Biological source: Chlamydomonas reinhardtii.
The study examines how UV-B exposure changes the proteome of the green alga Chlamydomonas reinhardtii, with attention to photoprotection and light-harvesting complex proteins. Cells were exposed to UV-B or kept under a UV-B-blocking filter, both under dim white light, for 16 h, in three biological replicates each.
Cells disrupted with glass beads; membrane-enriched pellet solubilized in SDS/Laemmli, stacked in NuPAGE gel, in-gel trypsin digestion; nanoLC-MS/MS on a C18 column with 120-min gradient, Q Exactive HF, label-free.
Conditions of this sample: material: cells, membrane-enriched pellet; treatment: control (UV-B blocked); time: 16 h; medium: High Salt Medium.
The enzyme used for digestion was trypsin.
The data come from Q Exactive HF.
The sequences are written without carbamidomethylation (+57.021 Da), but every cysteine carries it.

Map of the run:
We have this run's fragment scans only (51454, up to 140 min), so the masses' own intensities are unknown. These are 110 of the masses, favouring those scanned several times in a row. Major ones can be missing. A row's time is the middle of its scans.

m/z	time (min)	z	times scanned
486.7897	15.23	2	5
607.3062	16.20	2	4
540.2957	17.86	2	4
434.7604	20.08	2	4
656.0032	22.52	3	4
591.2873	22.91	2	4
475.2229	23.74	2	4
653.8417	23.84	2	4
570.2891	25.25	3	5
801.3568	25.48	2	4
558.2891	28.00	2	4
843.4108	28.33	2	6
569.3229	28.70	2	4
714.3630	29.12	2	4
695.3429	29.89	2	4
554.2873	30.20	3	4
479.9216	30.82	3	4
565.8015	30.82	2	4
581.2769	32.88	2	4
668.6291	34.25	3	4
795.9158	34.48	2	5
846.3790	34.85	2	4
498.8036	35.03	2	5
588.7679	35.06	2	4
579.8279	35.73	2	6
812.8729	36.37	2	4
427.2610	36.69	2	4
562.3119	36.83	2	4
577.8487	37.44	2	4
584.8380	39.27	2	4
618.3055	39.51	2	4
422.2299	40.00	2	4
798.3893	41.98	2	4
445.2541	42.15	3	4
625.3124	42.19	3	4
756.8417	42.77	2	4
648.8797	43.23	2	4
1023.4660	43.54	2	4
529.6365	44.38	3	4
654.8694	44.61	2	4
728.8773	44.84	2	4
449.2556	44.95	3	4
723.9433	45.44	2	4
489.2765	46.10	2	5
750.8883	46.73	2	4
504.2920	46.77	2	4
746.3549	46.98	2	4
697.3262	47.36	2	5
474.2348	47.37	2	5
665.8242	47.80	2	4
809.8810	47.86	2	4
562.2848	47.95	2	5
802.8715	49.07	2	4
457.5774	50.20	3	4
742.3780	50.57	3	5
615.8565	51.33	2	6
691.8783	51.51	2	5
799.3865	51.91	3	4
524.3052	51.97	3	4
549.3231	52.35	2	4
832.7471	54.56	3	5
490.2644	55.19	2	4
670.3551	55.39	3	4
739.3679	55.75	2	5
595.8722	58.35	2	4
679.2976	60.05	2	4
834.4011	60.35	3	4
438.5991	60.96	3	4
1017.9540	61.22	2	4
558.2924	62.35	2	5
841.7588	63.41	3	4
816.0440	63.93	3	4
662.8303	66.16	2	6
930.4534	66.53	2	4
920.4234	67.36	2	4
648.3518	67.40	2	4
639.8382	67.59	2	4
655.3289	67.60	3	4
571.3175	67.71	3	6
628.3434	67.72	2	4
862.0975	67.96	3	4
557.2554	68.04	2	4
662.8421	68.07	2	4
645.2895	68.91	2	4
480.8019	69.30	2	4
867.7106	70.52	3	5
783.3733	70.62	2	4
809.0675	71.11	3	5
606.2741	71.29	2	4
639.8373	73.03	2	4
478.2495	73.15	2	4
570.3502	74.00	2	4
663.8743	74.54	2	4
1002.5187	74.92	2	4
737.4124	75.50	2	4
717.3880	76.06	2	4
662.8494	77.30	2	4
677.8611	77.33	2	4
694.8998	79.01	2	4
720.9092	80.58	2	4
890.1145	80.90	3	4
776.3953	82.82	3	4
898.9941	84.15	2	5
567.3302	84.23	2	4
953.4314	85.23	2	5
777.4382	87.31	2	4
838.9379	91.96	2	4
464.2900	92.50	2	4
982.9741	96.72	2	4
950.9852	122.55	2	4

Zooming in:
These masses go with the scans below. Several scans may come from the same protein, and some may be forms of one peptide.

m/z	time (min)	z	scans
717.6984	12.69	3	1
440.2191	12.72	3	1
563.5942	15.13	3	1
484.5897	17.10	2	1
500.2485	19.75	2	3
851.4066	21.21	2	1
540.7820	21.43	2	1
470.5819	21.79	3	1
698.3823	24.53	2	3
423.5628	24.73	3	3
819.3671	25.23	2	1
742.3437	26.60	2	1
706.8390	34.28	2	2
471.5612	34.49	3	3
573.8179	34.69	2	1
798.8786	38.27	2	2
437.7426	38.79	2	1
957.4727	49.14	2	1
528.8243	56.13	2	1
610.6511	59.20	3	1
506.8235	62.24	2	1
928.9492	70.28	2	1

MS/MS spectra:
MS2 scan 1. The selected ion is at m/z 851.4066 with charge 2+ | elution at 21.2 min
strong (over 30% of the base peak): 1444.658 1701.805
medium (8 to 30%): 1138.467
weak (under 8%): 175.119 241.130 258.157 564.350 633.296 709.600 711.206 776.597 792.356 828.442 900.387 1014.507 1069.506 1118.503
Peak identities: 175.12: y1; 564.35: y4; 1069.51: y9; 1444.66: y12; 258.16: b2; 633.30: b5; 1138.47: b10; 241.13: b2-NH3; 1701.81: parent
Match: TRPYDSSESDYLIR
Certainty: high
Alternatives: none found

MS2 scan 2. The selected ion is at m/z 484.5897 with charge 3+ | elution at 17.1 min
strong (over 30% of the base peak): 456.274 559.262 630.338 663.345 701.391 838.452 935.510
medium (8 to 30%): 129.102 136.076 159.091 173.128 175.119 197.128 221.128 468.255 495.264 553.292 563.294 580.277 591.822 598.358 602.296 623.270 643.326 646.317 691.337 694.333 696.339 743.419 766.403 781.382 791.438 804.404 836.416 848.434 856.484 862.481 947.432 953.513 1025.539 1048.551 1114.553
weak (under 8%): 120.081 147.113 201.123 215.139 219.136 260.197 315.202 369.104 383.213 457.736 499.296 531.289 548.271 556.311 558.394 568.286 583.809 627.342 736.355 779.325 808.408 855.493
Peak identities: 175.12: y1; 663.35: y5; 791.44: y6; 862.48: y7; 1025.54: y8; 201.12: b2; 646.32: y5-NH3; 553.29: y9-NH3++; 173.13: a2; 136.08: imm. Y
Match: TVEPYAKPLYDR
Certainty: very high
Alternatives: none found

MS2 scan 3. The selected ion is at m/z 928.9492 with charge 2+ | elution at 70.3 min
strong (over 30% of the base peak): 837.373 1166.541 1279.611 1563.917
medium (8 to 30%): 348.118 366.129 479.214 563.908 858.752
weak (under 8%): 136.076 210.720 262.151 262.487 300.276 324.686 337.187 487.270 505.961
Peak identities: 262.15: y2; 837.37: y7; 1166.54: y10; 1279.61: y11; 366.13: b3; 479.21: b4; 348.12: b3-H2O; 136.08: imm. Y
Match: DSYLVLDTLPAEYDSR
Certainty: high
Alternatives: none found

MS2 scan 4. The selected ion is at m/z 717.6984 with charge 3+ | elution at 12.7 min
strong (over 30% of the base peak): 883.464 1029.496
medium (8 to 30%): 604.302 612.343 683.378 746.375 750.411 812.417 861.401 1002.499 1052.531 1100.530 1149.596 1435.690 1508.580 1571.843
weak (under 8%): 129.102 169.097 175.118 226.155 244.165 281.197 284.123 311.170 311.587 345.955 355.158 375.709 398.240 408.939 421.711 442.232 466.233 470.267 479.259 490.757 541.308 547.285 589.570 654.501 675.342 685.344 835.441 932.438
Peak identities: 175.12: y1; 547.29: y5; 604.30: y6; 675.34: y7; 746.38: y8; 861.40: y9; 932.44: y10; 1029.50: y11; 1100.53: y12; 470.27: b6; 541.31: b7; 612.34: b8; 683.38: b9; 812.42: b10; 883.46: b11; 442.23: b11++; 490.76: b12++; 169.10: b2-NH3; 311.17: b4-NH3; 284.12: int. PAD; 355.16: int. APAD
Match: KGAAAAAAAEAPAAPADAAGPSTSR
Certainty: very high
Alternatives: none found

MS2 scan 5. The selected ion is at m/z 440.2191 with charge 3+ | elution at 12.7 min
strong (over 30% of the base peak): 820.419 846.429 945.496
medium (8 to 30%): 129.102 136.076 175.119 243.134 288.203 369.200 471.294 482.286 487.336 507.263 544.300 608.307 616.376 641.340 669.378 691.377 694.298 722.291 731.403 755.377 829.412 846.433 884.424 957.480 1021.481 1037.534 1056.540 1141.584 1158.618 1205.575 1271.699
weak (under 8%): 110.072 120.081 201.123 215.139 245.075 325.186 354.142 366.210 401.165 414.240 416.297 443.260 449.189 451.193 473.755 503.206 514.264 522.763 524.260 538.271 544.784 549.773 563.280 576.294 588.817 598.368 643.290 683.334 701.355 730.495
Peak identities: 507.26: y5; 608.31: y6; 755.38: y7; 884.42: y8; 1021.48: y9; 1205.58: y11; 129.10: y1-H2O; 443.26: y5-CH4SO; 691.38: y7-CH4SO; 820.42: y8-CH4SO; 957.48: y9-CH4SO; 110.07: imm. H; 120.08: imm. F
Match: IPSHEFTGGM[Oxidation]VK
Certainty: high
Alternatives: none found
Likely co-fragmented peptide: KLEVDDEAKLR [z=3] - 175.12: y1; 288.20: y2; 416.30: y3; 487.34: y4; 616.38: y5; 731.40: y6; 846.43: y7

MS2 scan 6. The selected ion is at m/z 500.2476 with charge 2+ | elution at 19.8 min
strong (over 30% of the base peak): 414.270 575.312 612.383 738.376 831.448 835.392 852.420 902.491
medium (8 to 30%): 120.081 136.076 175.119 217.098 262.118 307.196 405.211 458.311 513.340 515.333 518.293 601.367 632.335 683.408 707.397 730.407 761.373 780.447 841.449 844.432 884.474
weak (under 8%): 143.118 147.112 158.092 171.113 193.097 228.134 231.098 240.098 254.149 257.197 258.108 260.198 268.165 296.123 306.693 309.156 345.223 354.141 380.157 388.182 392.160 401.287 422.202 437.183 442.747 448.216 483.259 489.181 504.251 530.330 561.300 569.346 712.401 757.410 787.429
Peak identities: 175.12: y1; 405.21: y3; 518.29: y4; 575.31: y5; 738.38: y6; 852.42: y7; 262.12: b2; 158.09: y1-NH3; 388.18: y3-NH3; 835.39: y7-NH3; 448.22: int. NYGI; 120.08: imm. F; 136.08: imm. Y
Match: FNYGITER
Certainty: very high
Alternatives: none found

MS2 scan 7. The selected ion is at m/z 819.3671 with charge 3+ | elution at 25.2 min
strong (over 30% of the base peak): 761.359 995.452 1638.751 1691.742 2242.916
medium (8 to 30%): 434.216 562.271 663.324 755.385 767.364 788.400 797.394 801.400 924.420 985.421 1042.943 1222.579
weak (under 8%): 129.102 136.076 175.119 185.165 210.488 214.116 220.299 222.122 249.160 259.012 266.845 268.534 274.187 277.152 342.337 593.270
Peak identities: no assignments
Match: none found

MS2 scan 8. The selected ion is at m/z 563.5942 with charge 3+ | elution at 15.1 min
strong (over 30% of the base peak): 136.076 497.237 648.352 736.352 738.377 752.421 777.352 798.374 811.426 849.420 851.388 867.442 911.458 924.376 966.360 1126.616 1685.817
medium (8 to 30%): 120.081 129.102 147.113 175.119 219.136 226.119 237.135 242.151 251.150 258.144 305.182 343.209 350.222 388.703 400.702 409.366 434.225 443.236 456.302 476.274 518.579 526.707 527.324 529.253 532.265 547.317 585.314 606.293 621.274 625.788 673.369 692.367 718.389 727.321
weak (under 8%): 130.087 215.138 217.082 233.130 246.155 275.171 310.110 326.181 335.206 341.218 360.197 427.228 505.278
Peak identities: 147.11: y1; 305.18: y3; 434.23: y4; 547.32: y5; 648.35: y6; 811.43: y7; 129.10: y1-H2O; 130.09: y1-NH3; 497.24: b6-H2O; 727.32: b8-CH4SO; 258.14: a3; 136.08: imm. Y
Match: SPTAASM[Oxidation]ESYTLEGTK
Certainty: high
Alternatives: none found

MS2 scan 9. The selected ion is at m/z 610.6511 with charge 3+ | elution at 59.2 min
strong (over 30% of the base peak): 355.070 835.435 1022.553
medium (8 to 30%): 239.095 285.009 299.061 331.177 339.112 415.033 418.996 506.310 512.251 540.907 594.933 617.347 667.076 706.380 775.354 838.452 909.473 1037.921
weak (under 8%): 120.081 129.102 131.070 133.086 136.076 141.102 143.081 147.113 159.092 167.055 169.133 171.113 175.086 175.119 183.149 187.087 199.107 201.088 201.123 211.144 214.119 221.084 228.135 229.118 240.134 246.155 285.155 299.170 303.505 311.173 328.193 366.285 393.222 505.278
Peak identities: 175.12: y1; 246.16: y2; 393.22: y3; 506.31: y4; 706.38: y6; 835.44: y7; 143.08: b2; 214.12: b3; 285.16: b4; 120.08: imm. F
Match: AAAAAPAAGLTEEEALFAR
Certainty: very high
Alternatives: none found

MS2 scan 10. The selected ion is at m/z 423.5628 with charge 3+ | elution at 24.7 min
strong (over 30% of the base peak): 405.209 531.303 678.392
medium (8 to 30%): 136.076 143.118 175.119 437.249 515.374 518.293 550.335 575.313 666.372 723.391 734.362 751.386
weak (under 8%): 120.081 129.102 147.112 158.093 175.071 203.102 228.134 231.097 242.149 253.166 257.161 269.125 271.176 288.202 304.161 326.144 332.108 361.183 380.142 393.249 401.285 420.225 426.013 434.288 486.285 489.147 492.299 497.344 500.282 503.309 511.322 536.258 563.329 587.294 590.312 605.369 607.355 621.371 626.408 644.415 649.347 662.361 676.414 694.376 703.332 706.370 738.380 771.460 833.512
Relative to scan 6, the neutral mass is about 269.19 Da heavier. Recurring here: that scan's y1, y3, y4, y5 and y6. Moved by the same mass: that scan's b2 to 531.30 (b4 here).
Peak identities: 175.12: y1; 304.16: y2; 405.21: y3; 518.29: y4; 575.31: y5; 738.38: y6; 531.30: b4; 751.39: b6; 158.09: y1-NH3; 500.28: y4-H2O; 361.18: y6-NH3++; 253.17: b2-NH3; 734.36: b6-NH3; 503.31: a4; 723.39: a6; 203.10: int. TE-CO; 231.10: int. TE; 120.08: imm. F; 136.08: imm. Y
Match: LRFNYGITER
Certainty: very high
Alternatives: none found

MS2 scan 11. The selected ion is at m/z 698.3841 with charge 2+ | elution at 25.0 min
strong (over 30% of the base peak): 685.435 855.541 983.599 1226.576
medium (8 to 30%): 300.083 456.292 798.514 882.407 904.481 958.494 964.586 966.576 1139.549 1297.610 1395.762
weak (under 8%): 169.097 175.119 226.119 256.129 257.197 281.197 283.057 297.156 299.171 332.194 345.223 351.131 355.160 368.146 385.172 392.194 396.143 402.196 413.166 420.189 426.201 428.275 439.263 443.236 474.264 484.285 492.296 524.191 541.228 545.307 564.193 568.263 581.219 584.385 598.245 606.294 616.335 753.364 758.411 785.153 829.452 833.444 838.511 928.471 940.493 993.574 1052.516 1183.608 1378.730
Peak identities: 332.19: y4; 474.26: y6; 545.31: y7; 616.34: y8; 758.41: y10; 829.45: y11; 958.49: y12; 1183.61: y14; 940.49: y12-H2O; 833.44: b9-H2O; 904.48: b10-H2O; 1395.76: parent
Match: LVPQEAAAAAAAAGGK
Certainty: high
Alternatives: none found

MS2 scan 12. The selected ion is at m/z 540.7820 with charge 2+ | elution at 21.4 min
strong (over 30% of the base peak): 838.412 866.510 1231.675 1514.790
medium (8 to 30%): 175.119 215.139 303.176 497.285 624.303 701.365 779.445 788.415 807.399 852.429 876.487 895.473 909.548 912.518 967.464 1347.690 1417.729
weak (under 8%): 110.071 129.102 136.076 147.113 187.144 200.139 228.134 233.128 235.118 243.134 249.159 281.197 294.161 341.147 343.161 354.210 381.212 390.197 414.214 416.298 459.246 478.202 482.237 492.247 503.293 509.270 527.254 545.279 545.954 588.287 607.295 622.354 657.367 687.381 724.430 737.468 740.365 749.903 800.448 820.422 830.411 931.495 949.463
Peak identities: 147.11: y1; 381.21: y3; 509.27: y4; 622.35: y5; 967.46: y8; 243.13: b2; 129.10: y1-H2O; 492.25: y4-NH3; 820.42: y7-H2O; 949.46: y8-H2O; 215.14: a2
Match: LESELQSFK
Certainty: high
Alternatives: none found

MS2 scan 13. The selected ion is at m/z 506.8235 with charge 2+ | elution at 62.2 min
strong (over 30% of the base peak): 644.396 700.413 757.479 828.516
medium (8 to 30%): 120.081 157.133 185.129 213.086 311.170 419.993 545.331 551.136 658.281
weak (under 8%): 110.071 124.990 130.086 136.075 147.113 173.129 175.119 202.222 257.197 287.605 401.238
Peak identities: 147.11: y1; 545.33: y5; 644.40: y6; 757.48: y7; 828.52: y8; 185.13: b2; 130.09: y1-NH3; 157.13: a2
Match: AIALVDGLLK
Certainty: very high
Alternatives: none found

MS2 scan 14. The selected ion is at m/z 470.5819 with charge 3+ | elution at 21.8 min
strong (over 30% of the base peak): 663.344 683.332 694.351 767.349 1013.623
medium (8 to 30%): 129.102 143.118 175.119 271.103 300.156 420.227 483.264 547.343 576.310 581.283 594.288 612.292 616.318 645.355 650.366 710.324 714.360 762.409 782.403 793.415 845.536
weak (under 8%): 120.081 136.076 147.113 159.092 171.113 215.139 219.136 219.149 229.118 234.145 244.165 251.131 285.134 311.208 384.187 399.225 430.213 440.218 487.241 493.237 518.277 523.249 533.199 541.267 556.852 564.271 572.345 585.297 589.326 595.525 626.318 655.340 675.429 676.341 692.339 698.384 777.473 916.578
Peak identities: 147.11: y1; 234.15: y2; 420.23: y3; 576.31: y5; 663.34: y6; 762.41: y7; 518.28: y10++; 129.10: y1-H2O; 159.09: imm. W
Match: TATTTTAVSGVWSK
Certainty: high
Alternatives: none found

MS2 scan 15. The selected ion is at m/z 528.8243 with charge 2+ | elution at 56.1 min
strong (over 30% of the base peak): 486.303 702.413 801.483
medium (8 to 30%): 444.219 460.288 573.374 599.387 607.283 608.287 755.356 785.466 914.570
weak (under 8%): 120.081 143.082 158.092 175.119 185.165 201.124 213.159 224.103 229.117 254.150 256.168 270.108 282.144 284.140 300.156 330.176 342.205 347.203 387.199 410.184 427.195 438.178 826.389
Peak identities: 175.12: y1; 347.20: y3; 460.29: y4; 573.37: y5; 702.41: y6; 801.48: y7; 914.57: y8; 143.08: b2; 256.17: b3; 158.09: y1-NH3; 330.18: y3-NH3; 185.17: int. IV-CO; 201.12: int. VE-CO; 213.16: int. IV; 229.12: int. VE; 342.21: int. IVE
Match: AAIVELLTAR
Certainty: very high
Alternatives: none found

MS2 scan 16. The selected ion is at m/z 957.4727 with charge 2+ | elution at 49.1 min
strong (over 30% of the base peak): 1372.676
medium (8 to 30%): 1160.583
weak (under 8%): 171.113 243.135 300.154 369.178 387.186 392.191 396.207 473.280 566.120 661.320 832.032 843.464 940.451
Peak identities: 473.28: y4; 843.46: y7; 1160.58: y10; 1372.68: y12; 171.11: b2; 300.15: b3; 243.14: int. LE
Match: GLELEPDSTELQEGLQR
Certainty: high
Alternatives: none found

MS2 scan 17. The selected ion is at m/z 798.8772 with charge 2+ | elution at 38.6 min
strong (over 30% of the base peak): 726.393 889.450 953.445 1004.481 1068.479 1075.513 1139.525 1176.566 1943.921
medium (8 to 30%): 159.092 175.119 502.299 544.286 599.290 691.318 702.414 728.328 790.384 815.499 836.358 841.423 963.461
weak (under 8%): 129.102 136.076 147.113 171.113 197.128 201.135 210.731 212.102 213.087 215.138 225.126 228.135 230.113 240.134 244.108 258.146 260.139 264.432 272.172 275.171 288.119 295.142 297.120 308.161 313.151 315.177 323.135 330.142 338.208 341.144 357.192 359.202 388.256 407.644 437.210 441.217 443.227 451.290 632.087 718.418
Peak identities: 175.12: y1; 272.17: y2; 359.20: y3; 544.29: y5; 691.32: y6; 790.38: y7; 953.45: y8; 1068.48: y9; 1139.53: y10; 171.11: b2; 357.19: b3; 726.39: y7-CH4SO; 889.45: y8-CH4SO; 1004.48: y9-CH4SO; 1075.51: y10-CH4SO; 1176.57: y11-CH4SO; 288.12: int. TAD; 136.08: imm. Y; 159.09: imm. W
Match: LGWTADYVM[Oxidation]ANSPR
Certainty: very high
Alternatives: none found

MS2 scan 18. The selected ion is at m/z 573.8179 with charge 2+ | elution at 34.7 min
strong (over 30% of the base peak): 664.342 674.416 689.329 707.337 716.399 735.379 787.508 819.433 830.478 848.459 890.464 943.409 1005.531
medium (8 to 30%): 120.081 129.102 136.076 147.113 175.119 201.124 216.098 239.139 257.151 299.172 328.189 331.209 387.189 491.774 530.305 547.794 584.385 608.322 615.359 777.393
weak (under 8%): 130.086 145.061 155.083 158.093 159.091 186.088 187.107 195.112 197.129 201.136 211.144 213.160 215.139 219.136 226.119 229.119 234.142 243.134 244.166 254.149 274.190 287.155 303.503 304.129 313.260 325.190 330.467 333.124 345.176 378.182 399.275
Peak identities: 175.12: y1; 274.19: y2; 331.21: y3; 664.34: y6; 735.38: y7; 848.46: y8; 299.17: b3; 158.09: y1-NH3; 120.08: imm. F
Match: IGQLAFADGVR
Certainty: very high
Alternatives: none found

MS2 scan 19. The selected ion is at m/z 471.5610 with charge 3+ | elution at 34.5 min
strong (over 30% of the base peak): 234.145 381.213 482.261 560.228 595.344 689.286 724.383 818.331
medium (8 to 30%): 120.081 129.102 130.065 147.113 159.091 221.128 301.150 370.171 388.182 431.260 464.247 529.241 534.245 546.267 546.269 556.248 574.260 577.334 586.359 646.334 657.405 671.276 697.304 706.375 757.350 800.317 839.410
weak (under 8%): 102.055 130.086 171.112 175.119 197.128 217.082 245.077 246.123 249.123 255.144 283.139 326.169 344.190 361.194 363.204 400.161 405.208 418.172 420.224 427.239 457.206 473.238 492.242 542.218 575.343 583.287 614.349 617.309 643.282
Peak identities: 147.11: y1; 234.15: y2; 381.21: y3; 482.26: y4; 595.34: y5; 724.38: y6; 839.41: y7; 301.15: b3; 388.18: b4; 574.26: b5; 689.29: b6; 818.33: b7; 129.10: y1-H2O; 130.09: y1-NH3; 363.20: y3-H2O; 464.25: y4-H2O; 577.33: y5-H2O; 706.38: y6-H2O; 283.14: b3-H2O; 370.17: b4-H2O; 556.25: b5-H2O; 671.28: b6-H2O; 800.32: b7-H2O; 457.21: b8-H2O++; 546.27: a5; 217.08: int. DE-CO; 221.13: int. TF-CO; 245.08: int. DE; 249.12: int. TF; 102.06: imm. E; 120.08: imm. F; 159.09: imm. W
Match: KGDSWDELTFSK
Certainty: very high
Alternatives: none found

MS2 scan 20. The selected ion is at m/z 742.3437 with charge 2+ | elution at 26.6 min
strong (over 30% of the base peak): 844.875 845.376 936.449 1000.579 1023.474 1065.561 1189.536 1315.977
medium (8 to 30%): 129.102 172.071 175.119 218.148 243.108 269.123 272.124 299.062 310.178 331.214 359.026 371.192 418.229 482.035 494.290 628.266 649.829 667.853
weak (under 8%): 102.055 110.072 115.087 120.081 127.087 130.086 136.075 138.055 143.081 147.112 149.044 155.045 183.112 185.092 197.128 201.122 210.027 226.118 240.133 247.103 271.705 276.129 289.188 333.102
Peak identities: 147.11: y1; 218.15: y2; 289.19: y3; 418.23: y4; 936.45: y9; 1023.47: y10; 172.07: b2; 243.11: b3; 129.10: y1-H2O; 130.09: y1-NH3; 201.12: y2-NH3; 155.05: b2-NH3; 272.12: int. EAA; 102.06: imm. E; 120.08: imm. F
Match: GNAAFSAGNFEEAAK
Certainty: very high
Alternatives: none found

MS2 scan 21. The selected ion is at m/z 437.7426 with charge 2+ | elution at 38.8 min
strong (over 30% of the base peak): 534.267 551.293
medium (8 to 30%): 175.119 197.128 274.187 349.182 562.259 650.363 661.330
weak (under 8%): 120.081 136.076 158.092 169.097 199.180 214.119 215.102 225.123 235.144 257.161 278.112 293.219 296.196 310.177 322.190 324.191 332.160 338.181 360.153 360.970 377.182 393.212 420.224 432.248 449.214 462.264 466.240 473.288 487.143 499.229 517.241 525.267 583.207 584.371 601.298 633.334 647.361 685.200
Peak identities: 175.12: y1; 274.19: y2; 551.29: y4; 650.36: y5; 225.12: b2; 324.19: b3; 601.30: b5; 158.09: y1-NH3; 257.16: y2-NH3; 534.27: y4-NH3; 633.33: y5-NH3; 420.22: b4-H2O; 197.13: a2; 296.20: a3; 214.12: int. VN; 278.11: int. NY; 377.18: int. VNY; 136.08: imm. Y
Match: [Gln->pyro-Glu]-QLVNYVR
Certainty: very high
Alternatives: none found

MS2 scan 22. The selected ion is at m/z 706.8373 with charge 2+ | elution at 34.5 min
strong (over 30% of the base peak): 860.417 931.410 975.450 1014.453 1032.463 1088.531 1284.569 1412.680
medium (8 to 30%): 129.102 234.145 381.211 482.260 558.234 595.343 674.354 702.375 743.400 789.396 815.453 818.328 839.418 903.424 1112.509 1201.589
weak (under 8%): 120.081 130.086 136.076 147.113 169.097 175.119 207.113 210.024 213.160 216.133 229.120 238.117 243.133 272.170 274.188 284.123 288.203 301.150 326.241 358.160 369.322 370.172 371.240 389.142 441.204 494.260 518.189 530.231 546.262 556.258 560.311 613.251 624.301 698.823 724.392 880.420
Same neutral mass as scan 19, at another charge and at about the same time. The peaks in common include that scan's b7, y1, y2, y3, y4, y5, y6 and y7.
Peak identities: 147.11: y1; 234.15: y2; 381.21: y3; 482.26: y4; 595.34: y5; 724.39: y6; 839.42: y7; 1112.51: y9; 1284.57: y11; 301.15: b3; 818.33: b7; 931.41: b8; 1032.46: b9; 129.10: y1-H2O; 130.09: y1-NH3; 216.13: y2-H2O; 169.10: b2-NH3; 284.12: b3-NH3; 370.17: b4-H2O; 556.26: b5-H2O; 1014.45: b9-H2O; 903.42: a8; 243.13: int. EL; 358.16: int. DEL; 389.14: int. DSW; 518.19: int. SWDE; 120.08: imm. F
Match: KGDSWDELTFSK
Certainty: very high
Alternatives: none found

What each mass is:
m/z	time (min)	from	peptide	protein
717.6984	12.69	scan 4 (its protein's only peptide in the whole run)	KGAAAAAAAEAPAAPADAAGPSTSR	RING-type domain-containing protein (A0A2K3E565) (rests on one peptide)
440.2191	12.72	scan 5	IPSHEFTGGM[Oxidation]VK	Uncharacterized protein (A8HNG8)
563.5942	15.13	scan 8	SPTAASM[Oxidation]ESYTLEGTK	Uncharacterized protein (A8HNG8)
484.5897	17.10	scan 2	TVEPYAKPLYDR	Importin N-terminal domain-containing protein (A0A2K3D415)
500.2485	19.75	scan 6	FNYGITER	rps4
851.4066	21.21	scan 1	TRPYDSSESDYLIR	rps4
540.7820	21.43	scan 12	LESELQSFK	PCI domain-containing protein (A0A2K3DRR8)
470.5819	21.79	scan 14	TATTTTAVSGVWSK	Pherophorin domain-containing protein (A0A2K3DD77)
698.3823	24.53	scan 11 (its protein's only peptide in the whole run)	LVPQEAAAAAAAAGGK	tRNA 4-demethylwyosine synthase (AdoMet-dependent) (A0A2K3CY54) (rests on one peptide)
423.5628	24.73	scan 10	LRFNYGITER	rps4
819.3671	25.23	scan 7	no label	-
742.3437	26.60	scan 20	GNAAFSAGNFEEAAK	STI1 domain-containing protein (A0A2K3DY96)
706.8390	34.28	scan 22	KGDSWDELTFSK	Pherophorin domain-containing protein (A0A2K3DD77)
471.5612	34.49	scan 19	KGDSWDELTFSK	Pherophorin domain-containing protein (A0A2K3DD77)
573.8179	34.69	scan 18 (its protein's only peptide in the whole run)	IGQLAFADGVR	Uncharacterized protein (A0A2K3DQK0) (rests on one peptide)
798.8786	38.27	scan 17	LGWTADYVM[Oxidation]ANSPR	Pherophorin domain-containing protein (A0A2K3DD77)
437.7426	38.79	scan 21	[Gln->pyro-Glu]-QLVNYVR	rps4
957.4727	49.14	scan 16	GLELEPDSTELQEGLQR	STI1 domain-containing protein (A0A2K3DY96)
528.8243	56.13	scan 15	AAIVELLTAR	SRP54-type proteins GTP-binding domain-containing protein (A0A2K3DT85)
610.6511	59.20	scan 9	AAAAAPAAGLTEEEALFAR	tRNA-binding domain-containing protein (A0A2K3DJL0)
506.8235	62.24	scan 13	AIALVDGLLK	tRNA-binding domain-containing protein (A0A2K3DJL0)
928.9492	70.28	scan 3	DSYLVLDTLPAEYDSR	AAA+ ATPase domain-containing protein (A8IIP7)

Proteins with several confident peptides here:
- Scans 1, 6, 10 and 21: 4 peptides of Small ribosomal subunit protein uS4c (rps4, P48270). These scans cover residues 55-68 and 75-91 of its 257 residues.
- Scans 5 and 8: 2 peptides of Uncharacterized protein (CHLRE_01g051500v5, A8HNG8). These scans cover residues 57-68 and 76-91 of its 117 residues.
- Scans 9 and 13: 2 peptides of tRNA-binding domain-containing protein (CHLRE_07g326950v5, A0A2K3DJL0). These scans cover residues 10-19 and 70-88 of its 251 residues.
- Scans 14, 17, 19 and 22: 3 peptides of Pherophorin domain-containing protein (CHLRE_09g396100v5, A0A2K3DD77). These scans cover residues 95-134 of its 175 residues.
- Scans 16 and 20: 2 peptides of STI1 domain-containing protein (CHLRE_03g189950v5, A0A2K3DY96). These scans cover residues 10-24 and 482-498 of its 577 residues.